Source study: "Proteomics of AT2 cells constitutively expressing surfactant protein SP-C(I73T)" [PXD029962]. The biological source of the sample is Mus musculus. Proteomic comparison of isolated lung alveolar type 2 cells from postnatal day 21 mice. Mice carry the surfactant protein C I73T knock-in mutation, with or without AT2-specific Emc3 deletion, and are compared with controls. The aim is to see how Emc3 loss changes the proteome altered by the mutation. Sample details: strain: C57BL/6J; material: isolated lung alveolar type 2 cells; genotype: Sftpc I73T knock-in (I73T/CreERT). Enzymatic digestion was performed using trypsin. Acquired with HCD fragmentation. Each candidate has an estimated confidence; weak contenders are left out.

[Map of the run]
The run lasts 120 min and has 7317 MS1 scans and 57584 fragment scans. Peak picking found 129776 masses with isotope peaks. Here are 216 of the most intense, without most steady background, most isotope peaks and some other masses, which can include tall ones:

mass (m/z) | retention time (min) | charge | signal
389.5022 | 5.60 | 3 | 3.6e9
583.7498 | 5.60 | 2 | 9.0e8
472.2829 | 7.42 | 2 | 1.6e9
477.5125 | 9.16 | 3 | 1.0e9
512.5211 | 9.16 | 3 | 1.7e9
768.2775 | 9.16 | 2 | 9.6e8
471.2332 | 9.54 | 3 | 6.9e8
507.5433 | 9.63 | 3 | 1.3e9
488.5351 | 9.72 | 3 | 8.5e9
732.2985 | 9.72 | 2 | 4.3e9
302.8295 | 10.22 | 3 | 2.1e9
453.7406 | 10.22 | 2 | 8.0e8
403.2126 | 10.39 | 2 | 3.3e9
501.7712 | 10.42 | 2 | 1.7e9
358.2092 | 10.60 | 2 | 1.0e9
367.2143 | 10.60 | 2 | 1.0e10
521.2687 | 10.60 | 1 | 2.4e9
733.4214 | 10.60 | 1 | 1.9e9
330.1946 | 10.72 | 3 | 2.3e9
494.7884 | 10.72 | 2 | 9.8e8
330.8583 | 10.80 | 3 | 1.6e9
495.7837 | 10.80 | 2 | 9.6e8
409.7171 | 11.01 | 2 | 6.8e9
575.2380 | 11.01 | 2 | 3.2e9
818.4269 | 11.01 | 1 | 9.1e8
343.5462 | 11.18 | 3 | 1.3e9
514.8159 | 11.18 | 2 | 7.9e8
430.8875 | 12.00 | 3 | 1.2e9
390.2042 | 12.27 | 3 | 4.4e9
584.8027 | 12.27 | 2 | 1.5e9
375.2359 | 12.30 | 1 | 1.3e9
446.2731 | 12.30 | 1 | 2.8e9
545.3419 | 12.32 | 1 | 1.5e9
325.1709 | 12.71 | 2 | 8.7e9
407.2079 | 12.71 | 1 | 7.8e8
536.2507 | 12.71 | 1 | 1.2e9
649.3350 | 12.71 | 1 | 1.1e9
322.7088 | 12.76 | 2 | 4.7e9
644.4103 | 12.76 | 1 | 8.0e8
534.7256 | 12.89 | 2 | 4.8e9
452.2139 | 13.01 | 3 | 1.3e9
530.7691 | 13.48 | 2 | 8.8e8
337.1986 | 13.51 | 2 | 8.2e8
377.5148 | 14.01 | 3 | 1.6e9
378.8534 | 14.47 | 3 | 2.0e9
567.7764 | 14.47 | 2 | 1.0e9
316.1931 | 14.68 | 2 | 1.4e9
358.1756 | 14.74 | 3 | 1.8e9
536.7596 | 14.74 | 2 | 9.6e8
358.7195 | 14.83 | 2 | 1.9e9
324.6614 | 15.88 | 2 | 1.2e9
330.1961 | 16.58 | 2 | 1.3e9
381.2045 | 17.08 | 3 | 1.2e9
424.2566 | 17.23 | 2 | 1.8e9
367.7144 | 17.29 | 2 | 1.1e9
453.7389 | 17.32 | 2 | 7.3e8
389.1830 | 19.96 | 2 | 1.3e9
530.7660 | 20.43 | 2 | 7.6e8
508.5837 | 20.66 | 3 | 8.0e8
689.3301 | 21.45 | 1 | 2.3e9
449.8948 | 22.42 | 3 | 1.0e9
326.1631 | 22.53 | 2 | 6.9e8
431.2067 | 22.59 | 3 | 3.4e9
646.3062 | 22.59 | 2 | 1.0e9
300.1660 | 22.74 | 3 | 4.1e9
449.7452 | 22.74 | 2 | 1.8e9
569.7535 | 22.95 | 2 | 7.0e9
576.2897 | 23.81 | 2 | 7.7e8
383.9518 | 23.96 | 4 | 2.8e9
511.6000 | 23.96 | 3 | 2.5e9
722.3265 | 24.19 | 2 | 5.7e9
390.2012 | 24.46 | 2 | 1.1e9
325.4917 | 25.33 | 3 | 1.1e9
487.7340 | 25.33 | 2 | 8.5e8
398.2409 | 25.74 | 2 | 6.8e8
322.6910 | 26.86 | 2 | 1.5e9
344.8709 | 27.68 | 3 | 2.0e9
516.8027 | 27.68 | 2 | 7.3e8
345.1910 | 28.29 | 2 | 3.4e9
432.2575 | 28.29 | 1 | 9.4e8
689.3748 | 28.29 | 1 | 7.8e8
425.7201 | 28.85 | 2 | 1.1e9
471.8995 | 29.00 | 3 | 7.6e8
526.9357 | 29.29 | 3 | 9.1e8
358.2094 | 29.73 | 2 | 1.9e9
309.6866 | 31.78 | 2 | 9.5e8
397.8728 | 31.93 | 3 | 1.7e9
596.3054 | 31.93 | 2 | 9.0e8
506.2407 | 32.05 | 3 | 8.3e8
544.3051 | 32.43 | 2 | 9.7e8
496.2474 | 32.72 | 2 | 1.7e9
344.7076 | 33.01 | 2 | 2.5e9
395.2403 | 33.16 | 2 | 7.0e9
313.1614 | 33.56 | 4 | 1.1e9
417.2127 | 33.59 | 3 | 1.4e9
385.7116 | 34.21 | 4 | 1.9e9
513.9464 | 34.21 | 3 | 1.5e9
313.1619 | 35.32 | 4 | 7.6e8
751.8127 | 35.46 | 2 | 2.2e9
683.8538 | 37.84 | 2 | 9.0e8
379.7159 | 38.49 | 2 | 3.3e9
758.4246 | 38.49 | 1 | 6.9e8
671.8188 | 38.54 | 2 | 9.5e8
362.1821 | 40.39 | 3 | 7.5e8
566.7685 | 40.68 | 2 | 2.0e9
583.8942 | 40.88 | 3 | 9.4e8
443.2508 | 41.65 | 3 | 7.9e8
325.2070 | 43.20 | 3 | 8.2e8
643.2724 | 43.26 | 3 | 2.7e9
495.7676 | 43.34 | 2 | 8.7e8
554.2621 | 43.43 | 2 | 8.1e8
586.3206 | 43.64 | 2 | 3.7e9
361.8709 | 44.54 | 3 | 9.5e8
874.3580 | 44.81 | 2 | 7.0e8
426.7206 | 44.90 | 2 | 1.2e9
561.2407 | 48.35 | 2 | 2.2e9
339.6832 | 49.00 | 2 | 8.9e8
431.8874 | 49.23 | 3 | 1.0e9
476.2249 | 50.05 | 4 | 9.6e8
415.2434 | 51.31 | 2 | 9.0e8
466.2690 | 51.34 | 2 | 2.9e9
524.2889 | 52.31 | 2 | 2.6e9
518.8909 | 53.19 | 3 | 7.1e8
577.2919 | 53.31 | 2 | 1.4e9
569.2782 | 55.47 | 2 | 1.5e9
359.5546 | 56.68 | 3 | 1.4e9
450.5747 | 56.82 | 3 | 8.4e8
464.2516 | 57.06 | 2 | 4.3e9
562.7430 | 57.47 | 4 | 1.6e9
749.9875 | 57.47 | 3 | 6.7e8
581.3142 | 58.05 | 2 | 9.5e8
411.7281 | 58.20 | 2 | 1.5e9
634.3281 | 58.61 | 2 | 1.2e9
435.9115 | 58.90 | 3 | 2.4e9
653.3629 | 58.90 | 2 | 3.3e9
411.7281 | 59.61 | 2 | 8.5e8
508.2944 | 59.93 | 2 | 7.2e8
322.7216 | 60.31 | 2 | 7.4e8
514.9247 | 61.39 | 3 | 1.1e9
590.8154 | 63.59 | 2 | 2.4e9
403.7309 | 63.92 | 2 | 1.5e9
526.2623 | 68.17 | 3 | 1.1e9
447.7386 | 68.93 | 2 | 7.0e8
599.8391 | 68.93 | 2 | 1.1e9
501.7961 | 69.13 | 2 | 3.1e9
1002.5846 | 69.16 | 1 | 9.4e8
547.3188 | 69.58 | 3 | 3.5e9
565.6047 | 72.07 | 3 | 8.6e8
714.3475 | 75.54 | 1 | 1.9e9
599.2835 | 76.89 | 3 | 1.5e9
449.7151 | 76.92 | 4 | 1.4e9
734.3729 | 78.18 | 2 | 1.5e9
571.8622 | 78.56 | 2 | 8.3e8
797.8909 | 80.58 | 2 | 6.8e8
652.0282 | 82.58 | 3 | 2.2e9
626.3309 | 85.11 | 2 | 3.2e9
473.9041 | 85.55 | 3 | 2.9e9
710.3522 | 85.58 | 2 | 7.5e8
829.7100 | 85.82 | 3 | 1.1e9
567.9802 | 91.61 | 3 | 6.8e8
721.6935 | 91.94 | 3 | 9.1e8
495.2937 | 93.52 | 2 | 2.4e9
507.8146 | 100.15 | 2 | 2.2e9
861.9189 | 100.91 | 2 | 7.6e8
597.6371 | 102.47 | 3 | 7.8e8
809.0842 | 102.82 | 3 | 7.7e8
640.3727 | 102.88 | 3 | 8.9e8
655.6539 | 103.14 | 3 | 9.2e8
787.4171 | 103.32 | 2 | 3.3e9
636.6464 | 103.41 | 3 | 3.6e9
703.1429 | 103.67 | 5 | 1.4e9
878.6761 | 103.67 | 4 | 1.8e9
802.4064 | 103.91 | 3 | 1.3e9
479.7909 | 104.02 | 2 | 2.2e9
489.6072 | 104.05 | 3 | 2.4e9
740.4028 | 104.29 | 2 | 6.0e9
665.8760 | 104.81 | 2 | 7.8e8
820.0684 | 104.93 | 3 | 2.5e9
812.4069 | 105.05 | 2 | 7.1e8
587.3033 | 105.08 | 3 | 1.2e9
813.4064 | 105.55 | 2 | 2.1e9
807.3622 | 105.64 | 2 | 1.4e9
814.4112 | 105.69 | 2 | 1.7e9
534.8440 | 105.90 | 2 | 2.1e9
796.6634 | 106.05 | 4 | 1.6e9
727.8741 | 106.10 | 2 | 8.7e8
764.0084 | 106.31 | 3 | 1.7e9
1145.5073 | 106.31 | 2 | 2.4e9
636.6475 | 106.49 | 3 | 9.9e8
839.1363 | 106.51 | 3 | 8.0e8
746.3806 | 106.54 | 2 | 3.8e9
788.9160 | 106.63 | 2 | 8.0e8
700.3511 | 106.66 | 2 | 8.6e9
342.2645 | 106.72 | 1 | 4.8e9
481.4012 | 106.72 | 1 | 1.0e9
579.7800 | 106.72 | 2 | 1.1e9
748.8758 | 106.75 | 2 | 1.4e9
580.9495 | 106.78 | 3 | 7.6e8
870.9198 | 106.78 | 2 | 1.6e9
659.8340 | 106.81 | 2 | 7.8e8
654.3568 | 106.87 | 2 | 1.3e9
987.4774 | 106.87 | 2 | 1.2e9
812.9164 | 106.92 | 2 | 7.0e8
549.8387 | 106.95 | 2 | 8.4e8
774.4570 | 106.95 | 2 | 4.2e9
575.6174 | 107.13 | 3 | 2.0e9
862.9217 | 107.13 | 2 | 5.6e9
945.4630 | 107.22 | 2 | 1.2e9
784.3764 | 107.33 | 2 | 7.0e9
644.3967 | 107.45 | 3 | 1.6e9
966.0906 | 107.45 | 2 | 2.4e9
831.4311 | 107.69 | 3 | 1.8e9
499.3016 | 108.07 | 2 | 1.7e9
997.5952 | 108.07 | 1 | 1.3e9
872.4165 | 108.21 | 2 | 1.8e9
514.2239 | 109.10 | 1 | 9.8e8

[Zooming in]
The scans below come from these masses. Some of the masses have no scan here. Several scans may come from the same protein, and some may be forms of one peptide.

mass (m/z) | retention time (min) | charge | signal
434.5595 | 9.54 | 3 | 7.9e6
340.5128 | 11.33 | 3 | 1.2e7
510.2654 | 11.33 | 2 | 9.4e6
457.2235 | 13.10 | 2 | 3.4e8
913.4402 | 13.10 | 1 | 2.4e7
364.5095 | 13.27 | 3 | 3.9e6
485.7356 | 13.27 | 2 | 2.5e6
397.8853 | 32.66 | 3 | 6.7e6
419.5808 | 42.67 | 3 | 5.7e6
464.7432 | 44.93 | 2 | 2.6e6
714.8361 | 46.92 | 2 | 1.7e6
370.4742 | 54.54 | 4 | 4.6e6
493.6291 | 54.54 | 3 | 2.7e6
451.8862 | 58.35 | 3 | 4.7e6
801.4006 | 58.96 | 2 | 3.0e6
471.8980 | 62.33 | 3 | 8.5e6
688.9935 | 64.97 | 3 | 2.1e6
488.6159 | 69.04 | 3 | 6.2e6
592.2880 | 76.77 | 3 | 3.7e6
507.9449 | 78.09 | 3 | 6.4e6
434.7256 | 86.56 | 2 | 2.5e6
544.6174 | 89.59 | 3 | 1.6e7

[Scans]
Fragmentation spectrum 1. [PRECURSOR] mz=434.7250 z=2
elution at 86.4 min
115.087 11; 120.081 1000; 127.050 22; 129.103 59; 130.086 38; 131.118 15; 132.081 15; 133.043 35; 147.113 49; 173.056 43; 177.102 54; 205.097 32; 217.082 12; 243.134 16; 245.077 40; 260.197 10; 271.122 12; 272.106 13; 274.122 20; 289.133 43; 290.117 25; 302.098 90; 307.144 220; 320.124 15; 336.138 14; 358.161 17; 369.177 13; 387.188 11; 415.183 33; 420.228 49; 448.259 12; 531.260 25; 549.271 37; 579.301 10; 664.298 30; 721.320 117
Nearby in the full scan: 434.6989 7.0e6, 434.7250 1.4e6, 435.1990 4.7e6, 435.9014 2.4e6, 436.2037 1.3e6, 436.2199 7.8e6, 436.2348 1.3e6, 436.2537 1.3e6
Fragment assignments: F immonium at 120.081; y1-H2O at 129.103; y1 at 147.113; y1-NH3 at 130.086; int. FMG at 336.138; y4 at 448.259; a2 at 115.087; y5 at 579.301; y2 at 260.197
Candidate sequences:
1. AAFMGMLK, probability 75%
2. VGQYIC[+57.0215]K with an M+1 precursor, probability 5%
Different peptides fit this precursor.

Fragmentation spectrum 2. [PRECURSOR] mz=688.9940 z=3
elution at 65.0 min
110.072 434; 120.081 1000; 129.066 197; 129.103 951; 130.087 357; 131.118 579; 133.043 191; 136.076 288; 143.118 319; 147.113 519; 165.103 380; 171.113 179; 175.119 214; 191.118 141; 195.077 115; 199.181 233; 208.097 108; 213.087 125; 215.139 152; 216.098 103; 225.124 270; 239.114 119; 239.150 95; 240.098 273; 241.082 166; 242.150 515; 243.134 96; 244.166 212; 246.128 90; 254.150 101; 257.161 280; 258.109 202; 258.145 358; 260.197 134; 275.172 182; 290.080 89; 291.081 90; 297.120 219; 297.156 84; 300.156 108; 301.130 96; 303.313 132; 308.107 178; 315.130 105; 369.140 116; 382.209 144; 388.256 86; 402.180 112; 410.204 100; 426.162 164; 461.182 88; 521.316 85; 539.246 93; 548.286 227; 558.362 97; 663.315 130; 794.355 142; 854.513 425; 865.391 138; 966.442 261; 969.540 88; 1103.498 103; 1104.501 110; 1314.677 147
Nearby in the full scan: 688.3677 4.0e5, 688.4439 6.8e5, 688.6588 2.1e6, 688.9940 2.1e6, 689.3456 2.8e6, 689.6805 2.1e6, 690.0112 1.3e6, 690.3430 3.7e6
Fragment assignments: y1-H2O at 129.103; y1 at 147.113; b2 at 242.150; H immonium at 110.072; y2-NH3 at 258.145; y1-NH3 at 130.087; Y immonium at 136.076; y2-H2O at 257.161; b2-NH3 at 225.124; y8 at 966.442; y4 at 548.286; int. EQG-H2O at 297.120; C(cam) immonium at 133.043; y2 at 275.172; y6 at 794.355; y7 at 865.391; y5 at 663.315; int. YHT at 402.180; y9 M+1 at 1104.501; int. GIE at 300.156; int. EQG at 315.130; y9 at 1103.498; b5-NH3 at 539.246; y3 at 388.256
Candidate sequences:
1. IQEQGIEYHTAMDC[+57.0215]LQK with an M+1 precursor, probability 99%

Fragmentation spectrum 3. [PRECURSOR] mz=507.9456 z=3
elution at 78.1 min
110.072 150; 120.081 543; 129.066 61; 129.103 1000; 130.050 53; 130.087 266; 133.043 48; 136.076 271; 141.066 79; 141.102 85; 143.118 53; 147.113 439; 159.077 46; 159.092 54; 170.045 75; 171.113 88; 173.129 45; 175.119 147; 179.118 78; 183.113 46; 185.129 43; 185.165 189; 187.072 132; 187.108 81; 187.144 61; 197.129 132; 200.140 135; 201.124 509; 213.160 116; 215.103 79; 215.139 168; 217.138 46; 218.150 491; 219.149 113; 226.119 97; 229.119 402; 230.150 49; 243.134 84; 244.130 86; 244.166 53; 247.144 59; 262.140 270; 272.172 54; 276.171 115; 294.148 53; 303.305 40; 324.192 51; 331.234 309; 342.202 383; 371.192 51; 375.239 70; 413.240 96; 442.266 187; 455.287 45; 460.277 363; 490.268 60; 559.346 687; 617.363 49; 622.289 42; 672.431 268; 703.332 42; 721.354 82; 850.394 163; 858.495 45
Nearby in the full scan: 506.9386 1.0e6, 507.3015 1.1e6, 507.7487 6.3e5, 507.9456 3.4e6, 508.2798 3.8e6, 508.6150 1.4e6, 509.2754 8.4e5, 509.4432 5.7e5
Fragment assignments: y1-H2O at 129.103; y5 at 559.346; F immonium at 120.081; y2-NH3 at 201.124; y2 at 218.150; y1 at 147.113; int. VE at 229.119; int. EIV at 342.202; y4 at 460.277; y3 at 331.234; y6 at 672.431; y1-NH3 at 130.087; int. IV-CO at 185.165; y4-H2O at 442.266; int. EI-CO at 215.139; b8 at 850.394; y2-H2O at 200.140; int. GE at 187.072; int. IV at 213.160; b2 at 276.171; int. VELA at 413.240; int. EI at 243.134; b7 at 721.354; int. VD-CO at 187.108; int. VD at 215.103; b3-H2O²⁺ at 179.118; b3 at 375.239; b4 at 490.268; int. EIV-H2O at 324.192; int. GE-CO at 159.077; int. IVEL at 455.287; y8 at 858.495; int. LA at 185.129
Candidate sequences:
1. FKVDSSGEIVELAK, probability 99%

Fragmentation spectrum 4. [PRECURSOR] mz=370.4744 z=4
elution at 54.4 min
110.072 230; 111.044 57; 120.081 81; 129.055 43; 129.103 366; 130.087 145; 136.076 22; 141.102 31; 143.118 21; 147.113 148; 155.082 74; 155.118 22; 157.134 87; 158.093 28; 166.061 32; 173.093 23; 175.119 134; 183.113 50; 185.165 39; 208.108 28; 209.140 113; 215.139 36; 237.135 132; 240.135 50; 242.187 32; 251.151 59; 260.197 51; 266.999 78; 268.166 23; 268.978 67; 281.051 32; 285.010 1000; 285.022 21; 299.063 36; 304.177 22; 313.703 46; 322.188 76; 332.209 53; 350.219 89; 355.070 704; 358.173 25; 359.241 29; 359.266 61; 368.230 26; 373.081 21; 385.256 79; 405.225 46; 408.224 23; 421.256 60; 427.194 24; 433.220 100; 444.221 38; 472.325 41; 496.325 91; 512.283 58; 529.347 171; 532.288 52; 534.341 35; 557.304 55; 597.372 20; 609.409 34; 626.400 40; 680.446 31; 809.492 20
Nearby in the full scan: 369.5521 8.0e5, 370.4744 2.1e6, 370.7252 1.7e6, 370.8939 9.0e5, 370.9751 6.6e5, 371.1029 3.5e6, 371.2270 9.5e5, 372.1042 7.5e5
Fragment assignments: y1-H2O at 129.103; H immonium at 110.072; y1 at 147.113; y1-NH3 at 130.087; y4 at 496.325; y3 at 359.266; b6 at 557.304; y2 at 260.197; y5 at 609.409; b2 at 242.187; y6 at 680.446; b3-H2O²⁺ at 141.102; b4-H2O at 368.230; y7 at 809.492
Candidate sequences:
1. LKGSGNLEAIHVIK, probability 99%

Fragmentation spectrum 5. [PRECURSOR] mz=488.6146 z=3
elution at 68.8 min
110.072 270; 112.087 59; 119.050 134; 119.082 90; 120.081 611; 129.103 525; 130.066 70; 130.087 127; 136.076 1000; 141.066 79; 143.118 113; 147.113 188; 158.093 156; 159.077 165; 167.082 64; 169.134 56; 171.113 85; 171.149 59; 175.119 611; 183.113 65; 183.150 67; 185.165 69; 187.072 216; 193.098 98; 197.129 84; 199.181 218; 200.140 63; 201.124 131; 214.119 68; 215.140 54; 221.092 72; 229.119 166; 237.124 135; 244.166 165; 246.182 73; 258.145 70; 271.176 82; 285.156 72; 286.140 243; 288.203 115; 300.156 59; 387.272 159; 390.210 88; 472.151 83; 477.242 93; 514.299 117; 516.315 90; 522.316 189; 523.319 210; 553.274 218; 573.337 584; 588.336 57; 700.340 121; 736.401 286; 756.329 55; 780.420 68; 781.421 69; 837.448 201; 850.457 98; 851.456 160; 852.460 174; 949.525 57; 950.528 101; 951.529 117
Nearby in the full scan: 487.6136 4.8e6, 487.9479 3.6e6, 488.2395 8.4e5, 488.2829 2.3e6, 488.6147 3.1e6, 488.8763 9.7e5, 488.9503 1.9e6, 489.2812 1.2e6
Fragment assignments: Y immonium at 136.076; y1 at 175.119; y5 at 573.337; y6 at 736.401; int. GEV at 286.140; y7 at 837.448; y3 at 387.272; y1-NH3 at 158.093; y8 M+1 at 951.529; b5 at 514.299; y2 at 288.203; y8 at 950.528; y4 at 516.315; y2-NH3 at 271.176; int. VNA at 285.156; R-NH3 immonium at 112.087
Candidate sequences:
1. TKVNALTYGEVLR, probability 98%

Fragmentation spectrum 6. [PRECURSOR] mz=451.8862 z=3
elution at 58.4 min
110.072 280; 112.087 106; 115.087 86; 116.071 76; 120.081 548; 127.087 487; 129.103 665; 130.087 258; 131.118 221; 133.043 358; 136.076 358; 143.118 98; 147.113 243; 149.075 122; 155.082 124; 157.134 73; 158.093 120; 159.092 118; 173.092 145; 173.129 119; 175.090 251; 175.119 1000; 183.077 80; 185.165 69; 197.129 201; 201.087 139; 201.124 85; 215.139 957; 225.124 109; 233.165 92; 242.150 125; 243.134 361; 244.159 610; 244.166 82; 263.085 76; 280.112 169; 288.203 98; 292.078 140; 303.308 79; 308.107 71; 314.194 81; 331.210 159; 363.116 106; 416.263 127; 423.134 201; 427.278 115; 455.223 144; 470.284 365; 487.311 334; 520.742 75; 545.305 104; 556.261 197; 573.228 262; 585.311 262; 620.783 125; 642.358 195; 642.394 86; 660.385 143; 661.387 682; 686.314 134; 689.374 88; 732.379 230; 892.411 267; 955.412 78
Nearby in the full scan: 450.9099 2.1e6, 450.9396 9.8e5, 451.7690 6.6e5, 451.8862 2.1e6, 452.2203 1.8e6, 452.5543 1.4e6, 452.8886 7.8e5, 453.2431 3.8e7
Fragment assignments: y1 at 175.119; a2 at 215.139; y4²⁺ at 244.159; F immonium at 120.081; y4-NH3 at 470.284; b2 at 243.134; C(cam) immonium at 133.043; y4 at 487.311; y7-NH3 at 892.411; y5-NH3 at 585.311; y6-NH3 at 732.379; int. C[+57.0215]FD at 423.134; y9²⁺ at 556.261; int. C[+57.0215]F-CO at 280.112; int. EA-CO at 173.092; y7²⁺ at 455.223; int. MC[+57.0215] at 292.078; int. EA at 201.087; y10²⁺ at 620.783; y1-NH3 at 158.093; b2-H2O at 225.124; int. AMC[+57.0215] at 363.116; R-NH3 immonium at 112.087; y2-NH3 at 314.194; int. EA-H2O at 183.077; y8²⁺ at 520.742; int. C[+57.0215]F at 308.107
Candidate sequences:
1. LEAMC[+57.0215]FDGVRR, probability 99%

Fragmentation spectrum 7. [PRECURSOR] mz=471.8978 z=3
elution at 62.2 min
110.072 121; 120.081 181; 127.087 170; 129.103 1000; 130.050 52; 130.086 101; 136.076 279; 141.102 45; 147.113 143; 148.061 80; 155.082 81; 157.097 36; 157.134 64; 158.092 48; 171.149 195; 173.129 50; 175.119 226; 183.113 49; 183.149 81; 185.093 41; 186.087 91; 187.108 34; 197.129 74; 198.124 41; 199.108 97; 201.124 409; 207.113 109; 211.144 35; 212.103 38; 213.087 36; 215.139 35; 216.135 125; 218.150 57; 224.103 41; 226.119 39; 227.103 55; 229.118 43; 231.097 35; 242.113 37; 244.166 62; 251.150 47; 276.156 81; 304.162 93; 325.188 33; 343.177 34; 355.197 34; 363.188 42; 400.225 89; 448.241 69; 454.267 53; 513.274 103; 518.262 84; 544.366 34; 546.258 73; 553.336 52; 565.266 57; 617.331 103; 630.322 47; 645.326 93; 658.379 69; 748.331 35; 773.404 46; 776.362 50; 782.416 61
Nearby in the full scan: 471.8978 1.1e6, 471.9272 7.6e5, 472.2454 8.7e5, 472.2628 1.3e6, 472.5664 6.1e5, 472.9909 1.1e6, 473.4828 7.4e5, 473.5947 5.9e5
Fragment assignments: none
Candidate sequences: no reliable match

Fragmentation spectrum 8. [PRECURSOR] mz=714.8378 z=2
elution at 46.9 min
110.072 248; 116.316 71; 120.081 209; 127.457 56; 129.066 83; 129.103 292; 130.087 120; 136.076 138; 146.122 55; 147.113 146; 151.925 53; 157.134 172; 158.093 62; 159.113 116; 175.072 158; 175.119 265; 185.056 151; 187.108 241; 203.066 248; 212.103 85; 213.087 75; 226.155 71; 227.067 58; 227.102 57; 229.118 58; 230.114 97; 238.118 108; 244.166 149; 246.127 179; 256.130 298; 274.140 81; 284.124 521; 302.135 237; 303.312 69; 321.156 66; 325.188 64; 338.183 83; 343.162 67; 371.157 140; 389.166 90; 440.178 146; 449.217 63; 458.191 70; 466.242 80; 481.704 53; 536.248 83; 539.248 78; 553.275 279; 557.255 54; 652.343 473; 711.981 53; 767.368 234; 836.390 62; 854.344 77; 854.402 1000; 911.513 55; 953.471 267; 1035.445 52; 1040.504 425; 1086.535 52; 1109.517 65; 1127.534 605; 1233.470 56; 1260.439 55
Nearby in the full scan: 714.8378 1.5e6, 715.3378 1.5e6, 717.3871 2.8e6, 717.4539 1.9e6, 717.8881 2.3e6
Fragment assignments: y7 at 854.402; y10 at 1127.534; b3-H2O at 284.124; y5 at 652.343; y9 at 1040.504; y4 at 553.275; y8 at 953.471; y1 at 175.119; b2 at 203.066; int. SV at 187.108; b3 at 302.135; y6 at 767.368; a2 at 175.072; b2-H2O at 185.056; b4-H2O at 371.157; Y immonium at 136.076; int. SV-CO at 159.113; b4 at 389.166; y2 at 338.183; y4-NH3 at 536.248; a3 at 274.140; y3 at 466.242; b5-H2O at 458.191; y2-NH3 at 321.156; y10-H2O at 1109.517; y3-NH3 at 449.217; y7-H2O at 836.390; y1-NH3 at 158.093; b6-H2O at 557.255
Candidate sequences:
1. DSVSSVSDVSQYR, probability 99%

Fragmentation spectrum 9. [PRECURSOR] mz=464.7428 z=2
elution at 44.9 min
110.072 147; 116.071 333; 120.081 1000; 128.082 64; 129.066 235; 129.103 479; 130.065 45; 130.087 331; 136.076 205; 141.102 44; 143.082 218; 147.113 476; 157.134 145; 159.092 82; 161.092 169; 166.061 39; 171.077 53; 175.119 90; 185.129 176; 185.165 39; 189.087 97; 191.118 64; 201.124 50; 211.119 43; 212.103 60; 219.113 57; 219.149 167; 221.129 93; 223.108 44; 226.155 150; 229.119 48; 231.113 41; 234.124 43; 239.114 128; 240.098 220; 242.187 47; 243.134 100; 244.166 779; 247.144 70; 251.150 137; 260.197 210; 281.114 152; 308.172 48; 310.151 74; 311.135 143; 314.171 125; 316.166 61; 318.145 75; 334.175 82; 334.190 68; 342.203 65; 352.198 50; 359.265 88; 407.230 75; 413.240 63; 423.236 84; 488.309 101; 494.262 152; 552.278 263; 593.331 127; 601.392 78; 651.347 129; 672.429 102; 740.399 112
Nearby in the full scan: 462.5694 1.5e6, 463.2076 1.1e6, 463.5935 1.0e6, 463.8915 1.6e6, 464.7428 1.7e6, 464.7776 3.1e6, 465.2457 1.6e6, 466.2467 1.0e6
Fragment assignments: F immonium at 120.081; y2 at 244.166; y1-H2O at 129.103; y1 at 147.113; y1-NH3 at 130.087; Y immonium at 136.076; a2 at 161.092; y4 at 494.262; y2-H2O at 226.155; y5 at 593.331; y6 at 740.399; b2 at 189.087; int. FVS at 334.175; b3-H2O at 318.145; y3 at 407.230; int. FVS-H2O at 316.166; b2-H2O at 171.077
Candidate sequences:
1. STFVSYPK, probability 99%
Apparently also in the isolation window: QQALEVIK [z=2] - y2 at 260.197; y3 at 359.265; y4 at 488.309; y5 at 601.392; y6 at 672.429

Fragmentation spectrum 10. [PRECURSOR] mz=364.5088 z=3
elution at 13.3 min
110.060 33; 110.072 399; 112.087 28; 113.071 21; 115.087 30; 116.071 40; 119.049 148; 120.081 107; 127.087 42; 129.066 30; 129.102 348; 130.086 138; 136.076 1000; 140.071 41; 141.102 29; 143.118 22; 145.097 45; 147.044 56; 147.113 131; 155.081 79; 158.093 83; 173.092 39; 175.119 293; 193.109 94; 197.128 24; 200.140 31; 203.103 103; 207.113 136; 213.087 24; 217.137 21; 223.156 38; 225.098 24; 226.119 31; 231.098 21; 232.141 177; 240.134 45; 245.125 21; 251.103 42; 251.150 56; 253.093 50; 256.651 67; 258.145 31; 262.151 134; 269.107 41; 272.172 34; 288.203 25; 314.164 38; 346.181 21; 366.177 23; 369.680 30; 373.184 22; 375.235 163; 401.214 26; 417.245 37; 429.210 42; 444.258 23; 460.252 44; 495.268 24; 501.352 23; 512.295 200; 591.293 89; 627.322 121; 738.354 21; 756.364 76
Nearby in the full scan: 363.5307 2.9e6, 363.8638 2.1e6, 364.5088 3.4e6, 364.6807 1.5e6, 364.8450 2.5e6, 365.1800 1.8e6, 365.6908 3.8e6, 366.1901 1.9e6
Fragment assignments: Y immonium at 136.076; H immonium at 110.072; y1 at 175.119; y4 at 512.295; y3 at 375.235; a2 at 207.113; y2 at 262.151; y5 at 627.322; int. TE-CO at 203.103; y1-NH3 at 158.093; int. AT-H2O at 155.081; y6 at 756.364; y4²⁺ at 256.651; int. HL at 251.150; int. DH at 253.093; int. AT-CO at 145.097; y7²⁺ at 429.210; int. AT at 173.092; y5²⁺ at 314.164; int. HL-CO at 223.156; y6-H2O²⁺ at 369.680; R-NH3 immonium at 112.087; int. DH-CO at 225.098; y4-NH3 at 495.268; int. TE-H2O at 213.087; int. DHL at 366.177; y6-H2O at 738.354; int. TE at 231.098; y2-NH3 at 245.125
Candidate sequences:
1. YATEDHLSR, probability 99%

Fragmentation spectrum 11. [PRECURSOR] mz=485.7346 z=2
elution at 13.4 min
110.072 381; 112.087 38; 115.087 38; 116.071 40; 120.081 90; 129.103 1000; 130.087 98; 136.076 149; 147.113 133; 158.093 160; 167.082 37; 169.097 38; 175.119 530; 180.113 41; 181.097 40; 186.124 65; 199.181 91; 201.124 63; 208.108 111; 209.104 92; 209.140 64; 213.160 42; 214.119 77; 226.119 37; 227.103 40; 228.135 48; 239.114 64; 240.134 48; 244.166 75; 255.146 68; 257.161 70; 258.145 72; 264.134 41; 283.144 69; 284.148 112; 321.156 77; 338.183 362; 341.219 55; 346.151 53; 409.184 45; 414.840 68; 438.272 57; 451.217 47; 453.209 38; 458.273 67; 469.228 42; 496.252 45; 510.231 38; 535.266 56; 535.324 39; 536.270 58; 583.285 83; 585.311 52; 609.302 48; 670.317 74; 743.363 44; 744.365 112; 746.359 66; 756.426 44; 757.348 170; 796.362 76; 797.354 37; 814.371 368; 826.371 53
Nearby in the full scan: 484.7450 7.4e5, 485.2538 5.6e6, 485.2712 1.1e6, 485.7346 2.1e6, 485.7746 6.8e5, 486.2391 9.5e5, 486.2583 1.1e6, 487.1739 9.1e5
Fragment assignments: a1 at 129.103; y1 at 175.119; y8 at 814.371; y7 at 757.348; y1-NH3 at 158.093; F immonium at 120.081; y5 at 583.285; b2 at 214.119; y6 at 670.317; b3-H2O at 283.144; a2 at 186.124; y4 at 496.252; R-NH3 immonium at 112.087
Candidate sequences:
1. [+57.0215]-VGSSSSSFR, probability 85%

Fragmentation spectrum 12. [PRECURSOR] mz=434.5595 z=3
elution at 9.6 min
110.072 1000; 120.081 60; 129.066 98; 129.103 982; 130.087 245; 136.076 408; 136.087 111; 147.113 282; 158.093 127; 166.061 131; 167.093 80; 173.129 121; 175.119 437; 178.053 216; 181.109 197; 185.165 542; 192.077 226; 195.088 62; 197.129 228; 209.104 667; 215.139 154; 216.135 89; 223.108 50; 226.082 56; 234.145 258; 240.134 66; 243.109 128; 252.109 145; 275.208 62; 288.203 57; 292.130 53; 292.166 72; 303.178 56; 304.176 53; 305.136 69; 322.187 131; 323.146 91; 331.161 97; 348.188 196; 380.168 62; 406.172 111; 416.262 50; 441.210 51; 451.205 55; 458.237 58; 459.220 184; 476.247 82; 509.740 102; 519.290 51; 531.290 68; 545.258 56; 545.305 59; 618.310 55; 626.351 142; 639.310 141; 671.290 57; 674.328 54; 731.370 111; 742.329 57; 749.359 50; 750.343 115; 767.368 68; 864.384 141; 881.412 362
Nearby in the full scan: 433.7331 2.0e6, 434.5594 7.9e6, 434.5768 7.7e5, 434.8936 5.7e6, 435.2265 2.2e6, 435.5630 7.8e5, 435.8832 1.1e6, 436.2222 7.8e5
Fragment assignments: H immonium at 110.072; y1-H2O at 129.103; int. AH at 209.104; a2 at 185.165; Y immonium at 136.076; y7 at 881.412; y1 at 147.113; y2 at 234.145; y1-NH3 at 130.087; int. AH-CO at 181.109; y3 at 348.188; y4-NH3 at 459.220; int. HN at 252.109; y7-NH3 at 864.384; y5 at 639.310; int. IAH at 322.187; int. NQ at 243.109; y6-NH3 at 750.343; int. NQY at 406.172; y8²⁺ at 509.740; y3-NH3 at 331.161; int. AHN at 323.146; y2-H2O at 216.135; y4 at 476.247; y6 at 767.368; int. HNQ at 380.168; y4-H2O at 458.237; y9²⁺ at 545.258; int. AHNQ at 451.205; int. QY at 292.130; y7²⁺ at 441.210; y6-H2O at 749.359
Candidate sequences:
1. VIAHNQYQNSK, probability 99%

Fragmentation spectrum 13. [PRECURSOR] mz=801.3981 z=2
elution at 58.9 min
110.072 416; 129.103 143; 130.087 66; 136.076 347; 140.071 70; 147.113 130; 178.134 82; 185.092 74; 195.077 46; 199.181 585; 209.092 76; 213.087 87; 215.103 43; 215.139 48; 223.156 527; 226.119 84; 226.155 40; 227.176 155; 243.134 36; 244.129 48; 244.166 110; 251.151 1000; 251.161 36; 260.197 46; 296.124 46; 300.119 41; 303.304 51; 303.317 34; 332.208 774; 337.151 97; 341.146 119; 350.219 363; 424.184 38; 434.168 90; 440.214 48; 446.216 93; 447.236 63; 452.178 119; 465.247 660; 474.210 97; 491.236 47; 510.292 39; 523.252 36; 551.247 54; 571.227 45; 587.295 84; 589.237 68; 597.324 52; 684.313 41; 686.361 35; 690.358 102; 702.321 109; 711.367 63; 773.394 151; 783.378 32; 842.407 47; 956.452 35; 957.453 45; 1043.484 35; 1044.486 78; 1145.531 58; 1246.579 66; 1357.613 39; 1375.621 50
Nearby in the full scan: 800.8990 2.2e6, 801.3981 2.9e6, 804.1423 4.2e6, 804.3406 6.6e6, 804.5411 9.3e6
Fragment assignments: none
Candidate sequences: no peptide assigned

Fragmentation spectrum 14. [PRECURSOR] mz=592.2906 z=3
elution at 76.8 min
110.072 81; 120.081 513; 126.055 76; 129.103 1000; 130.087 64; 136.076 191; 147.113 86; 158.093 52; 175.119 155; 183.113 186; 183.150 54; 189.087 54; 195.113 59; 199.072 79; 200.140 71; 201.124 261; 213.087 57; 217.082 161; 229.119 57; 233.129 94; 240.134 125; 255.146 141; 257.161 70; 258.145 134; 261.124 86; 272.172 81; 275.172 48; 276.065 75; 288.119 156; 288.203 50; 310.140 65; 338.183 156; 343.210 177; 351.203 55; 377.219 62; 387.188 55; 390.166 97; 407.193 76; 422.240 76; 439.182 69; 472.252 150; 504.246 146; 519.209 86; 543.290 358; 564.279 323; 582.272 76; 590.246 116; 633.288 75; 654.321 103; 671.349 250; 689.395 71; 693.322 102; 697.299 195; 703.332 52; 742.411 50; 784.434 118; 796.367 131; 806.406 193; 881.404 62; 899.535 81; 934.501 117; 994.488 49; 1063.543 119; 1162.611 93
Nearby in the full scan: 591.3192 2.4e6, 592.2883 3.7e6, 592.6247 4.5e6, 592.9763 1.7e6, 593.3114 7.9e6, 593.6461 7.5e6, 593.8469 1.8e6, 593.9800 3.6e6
Fragment assignments: y1-H2O at 129.103; F immonium at 120.081; y5 at 697.299; b2-NH3 at 183.113; int. PPPPD at 504.246; y2-NH3 at 258.145; y6 at 796.367; y1 at 147.113; int. PPPD at 407.193; y3 at 422.240; y4 at 582.272; int. PPPPDE at 633.288; b2 at 200.140; y2-H2O at 257.161; int. PPDE at 439.182; int. PPD at 310.140; y1-NH3 at 130.087; b4-NH3 at 377.219; y2 at 275.172
Candidate sequences:
1. AKPPPPDEFVDC[+57.0215]FQK, probability 99%

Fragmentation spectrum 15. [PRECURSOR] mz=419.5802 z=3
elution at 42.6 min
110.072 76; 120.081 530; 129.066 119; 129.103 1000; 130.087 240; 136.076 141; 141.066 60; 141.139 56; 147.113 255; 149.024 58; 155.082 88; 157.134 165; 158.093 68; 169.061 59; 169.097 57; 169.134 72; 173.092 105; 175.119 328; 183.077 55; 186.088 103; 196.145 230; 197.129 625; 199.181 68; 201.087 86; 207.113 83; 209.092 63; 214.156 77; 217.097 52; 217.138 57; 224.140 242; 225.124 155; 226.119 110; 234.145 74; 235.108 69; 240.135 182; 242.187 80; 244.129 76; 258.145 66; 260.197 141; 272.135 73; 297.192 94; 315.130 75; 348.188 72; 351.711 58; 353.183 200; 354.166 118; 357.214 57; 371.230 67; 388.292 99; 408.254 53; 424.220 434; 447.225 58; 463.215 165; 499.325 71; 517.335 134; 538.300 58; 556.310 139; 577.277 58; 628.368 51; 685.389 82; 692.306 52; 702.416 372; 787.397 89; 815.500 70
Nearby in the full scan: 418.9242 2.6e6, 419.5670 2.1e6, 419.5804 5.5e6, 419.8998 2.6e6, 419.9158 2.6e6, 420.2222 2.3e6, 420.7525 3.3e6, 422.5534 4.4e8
Fragment assignments: y1-H2O at 129.103; b4-H2O at 424.220; y6 at 702.416; y1 at 147.113; b2-H2O at 224.140; y1-NH3 at 130.087; b3-H2O at 353.183; b2-NH3 at 225.124; y2 at 260.197; y4 at 517.335; b3-NH3 at 354.166; y3 at 388.292; y6-NH3 at 685.389; y2-H2O at 242.187; a2 at 214.156; int. GQE at 315.130; y4-H2O at 499.325; y7 at 815.500; int. EKL at 371.230; y6²⁺ at 351.711; y7²⁺ at 408.254; y5-NH3 at 628.368
Candidate sequences:
1. QLEALGQEKLK, probability 99%

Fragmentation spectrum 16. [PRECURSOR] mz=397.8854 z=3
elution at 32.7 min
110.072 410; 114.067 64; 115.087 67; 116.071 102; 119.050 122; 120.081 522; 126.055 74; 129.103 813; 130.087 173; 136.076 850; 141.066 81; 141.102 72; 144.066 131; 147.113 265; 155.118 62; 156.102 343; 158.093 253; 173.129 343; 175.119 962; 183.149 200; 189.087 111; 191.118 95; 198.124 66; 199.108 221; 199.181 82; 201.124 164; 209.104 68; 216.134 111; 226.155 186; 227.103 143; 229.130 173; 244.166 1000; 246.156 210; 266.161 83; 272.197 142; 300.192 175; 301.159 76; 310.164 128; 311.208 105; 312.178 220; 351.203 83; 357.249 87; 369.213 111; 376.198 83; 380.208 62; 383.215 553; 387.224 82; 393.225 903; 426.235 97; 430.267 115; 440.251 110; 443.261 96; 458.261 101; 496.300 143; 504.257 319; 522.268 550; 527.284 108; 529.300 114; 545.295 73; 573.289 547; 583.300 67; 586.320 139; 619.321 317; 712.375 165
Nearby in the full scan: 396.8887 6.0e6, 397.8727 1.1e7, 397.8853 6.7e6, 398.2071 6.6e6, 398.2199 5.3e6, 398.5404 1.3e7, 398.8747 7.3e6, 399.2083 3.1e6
Fragment assignments: y2 at 244.166; Y immonium at 136.076; y1-H2O at 129.103; y1 at 147.113; b2-NH3 at 199.108; y2-H2O at 226.155; y1-NH3 at 130.087; y6 at 586.320; y5 at 529.300; b2 at 216.134; b3-H2O at 311.208; b4-NH3 at 426.235; b4 at 443.261; y3 at 357.249; b2-H2O at 198.124
Candidate sequences:
1. SKINYGGDIPK, probability 99%

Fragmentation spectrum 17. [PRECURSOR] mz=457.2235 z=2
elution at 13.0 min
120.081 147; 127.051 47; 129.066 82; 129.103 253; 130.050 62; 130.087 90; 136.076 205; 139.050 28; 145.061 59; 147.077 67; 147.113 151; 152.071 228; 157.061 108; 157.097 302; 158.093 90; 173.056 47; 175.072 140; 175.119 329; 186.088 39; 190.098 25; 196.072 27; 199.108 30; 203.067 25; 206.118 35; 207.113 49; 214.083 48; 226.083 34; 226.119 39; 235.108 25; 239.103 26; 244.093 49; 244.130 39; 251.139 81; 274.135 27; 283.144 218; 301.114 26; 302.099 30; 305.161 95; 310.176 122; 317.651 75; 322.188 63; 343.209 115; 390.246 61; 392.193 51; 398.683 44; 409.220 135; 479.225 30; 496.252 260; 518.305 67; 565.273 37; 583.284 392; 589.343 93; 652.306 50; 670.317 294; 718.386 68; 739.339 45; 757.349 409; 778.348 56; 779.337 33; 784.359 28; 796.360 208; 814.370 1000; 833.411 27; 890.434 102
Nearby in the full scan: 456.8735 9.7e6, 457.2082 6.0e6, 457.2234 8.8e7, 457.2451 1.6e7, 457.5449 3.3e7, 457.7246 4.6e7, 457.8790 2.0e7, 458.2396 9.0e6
Against scan 11, this peptide measures about 57.02 Da lighter. The peaks in common include scan 11's y1, y4, y5, y6, y7 and y8. Shifted by that mass: scan 11's b2 to 157.097.
Fragment assignments: y8 at 814.370; y7 at 757.349; y5 at 583.284; y1 at 175.119; b2 at 157.097; y6 at 670.317; y4 at 496.252; a2 at 129.103; y8-H2O at 796.360; F immonium at 120.081; int. SS at 175.072; y3 at 409.220; int. SS-H2O at 157.061; y2-NH3 at 305.161; y1-NH3 at 158.093; int. SS-CO at 147.077; y2 at 322.188; int. GS at 145.061; y3-NH3 at 392.193; y6-H2O at 652.306; int. SF-CO at 207.113; int. GS-H2O at 127.051; y8-H2O²⁺ at 398.683; b3 at 244.130; b3-H2O at 226.119; y5-H2O at 565.273; y4-NH3 at 479.225; int. SF at 235.108
Candidate sequences:
1. VGSSSSSFR, probability 99%

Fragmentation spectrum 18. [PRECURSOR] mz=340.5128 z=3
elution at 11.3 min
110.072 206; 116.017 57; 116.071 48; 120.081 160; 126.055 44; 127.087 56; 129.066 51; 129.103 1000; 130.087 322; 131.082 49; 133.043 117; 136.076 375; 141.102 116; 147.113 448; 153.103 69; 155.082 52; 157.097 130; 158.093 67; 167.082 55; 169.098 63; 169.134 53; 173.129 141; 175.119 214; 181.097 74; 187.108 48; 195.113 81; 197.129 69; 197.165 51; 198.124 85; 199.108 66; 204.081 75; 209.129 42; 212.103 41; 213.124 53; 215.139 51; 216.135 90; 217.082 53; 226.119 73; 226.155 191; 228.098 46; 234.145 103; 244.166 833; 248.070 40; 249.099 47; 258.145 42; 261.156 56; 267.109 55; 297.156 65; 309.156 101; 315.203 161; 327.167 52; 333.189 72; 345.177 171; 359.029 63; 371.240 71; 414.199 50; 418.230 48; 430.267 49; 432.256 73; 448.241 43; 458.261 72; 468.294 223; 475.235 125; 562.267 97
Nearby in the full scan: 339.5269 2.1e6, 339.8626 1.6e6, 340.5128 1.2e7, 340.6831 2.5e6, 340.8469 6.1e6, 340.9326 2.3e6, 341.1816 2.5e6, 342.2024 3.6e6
Fragment assignments: y1-H2O at 129.103; y2 at 244.166; y1 at 147.113; y1-NH3 at 130.087; y2-H2O at 226.155; b3 at 345.177; y3 at 315.203; y4 at 475.235; C(cam) immonium at 133.043; y5 at 562.267; b2 at 216.135; b2-H2O at 198.124; b4 at 458.261; b2-NH3 at 199.108; b3-H2O at 327.167; a4 at 430.267
Candidate sequences:
1. KSELSC[+57.0215]APK, probability 99%

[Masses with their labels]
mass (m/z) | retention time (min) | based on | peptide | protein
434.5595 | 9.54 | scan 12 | VIAHNQYQNSK | Mthfs
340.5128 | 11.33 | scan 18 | KSELSC[+57.0215]APK | Coro1c
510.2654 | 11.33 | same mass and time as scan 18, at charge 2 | KSELSC[+57.0215]APK | Coro1c
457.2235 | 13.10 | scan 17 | VGSSSSSFR | Krt8 (or a close relative)
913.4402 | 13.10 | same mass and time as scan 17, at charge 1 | VGSSSSSFR | Krt8 (or a close relative)
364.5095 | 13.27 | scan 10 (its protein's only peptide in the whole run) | YATEDHLSR | Tm4sf1 (rests on one peptide)
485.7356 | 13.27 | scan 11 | [+57.0215]-VGSSSSSFR | Krt8 (or a close relative)
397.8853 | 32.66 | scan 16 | SKINYGGDIPK | Sec14l2
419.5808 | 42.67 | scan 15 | QLEALGQEKLK | Krt8 (or a close relative)
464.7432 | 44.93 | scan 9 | STFVSYPK | Srd5a3
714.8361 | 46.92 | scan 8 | DSVSSVSDVSQYR | Eps8
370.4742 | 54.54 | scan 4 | LKGSGNLEAIHVIK | Cct2
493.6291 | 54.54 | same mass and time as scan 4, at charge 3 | LKGSGNLEAIHVIK | Cct2
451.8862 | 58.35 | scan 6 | LEAMC[+57.0215]FDGVRR | Eif1a
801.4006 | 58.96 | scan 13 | unknown | -
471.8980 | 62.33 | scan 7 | unknown | -
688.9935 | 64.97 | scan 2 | IQEQGIEYHTAMDC[+57.0215]LQK with an M+1 precursor | Akap9
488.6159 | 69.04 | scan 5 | TKVNALTYGEVLR | Elmo3
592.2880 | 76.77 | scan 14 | AKPPPPDEFVDC[+57.0215]FQK | Eps8
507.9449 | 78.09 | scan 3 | FKVDSSGEIVELAK | Myg1
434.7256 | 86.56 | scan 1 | AAFMGMLK (uncertain) | Ptgr1, if the peptide is right
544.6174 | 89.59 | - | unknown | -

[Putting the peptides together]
- Scans 8 and 14: 2 peptides of Epidermal growth factor receptor kinase substrate 8 (Eps8, Q08509). These scans cover residues 54-66 and 320-334 of its 821 residues.
- Scans 11, 15 and 17: 2 peptides of Keratin, type II cytoskeletal 8 (Krt8, P11679). These scans cover residues 41-49 and 156-166 of its 490 residues.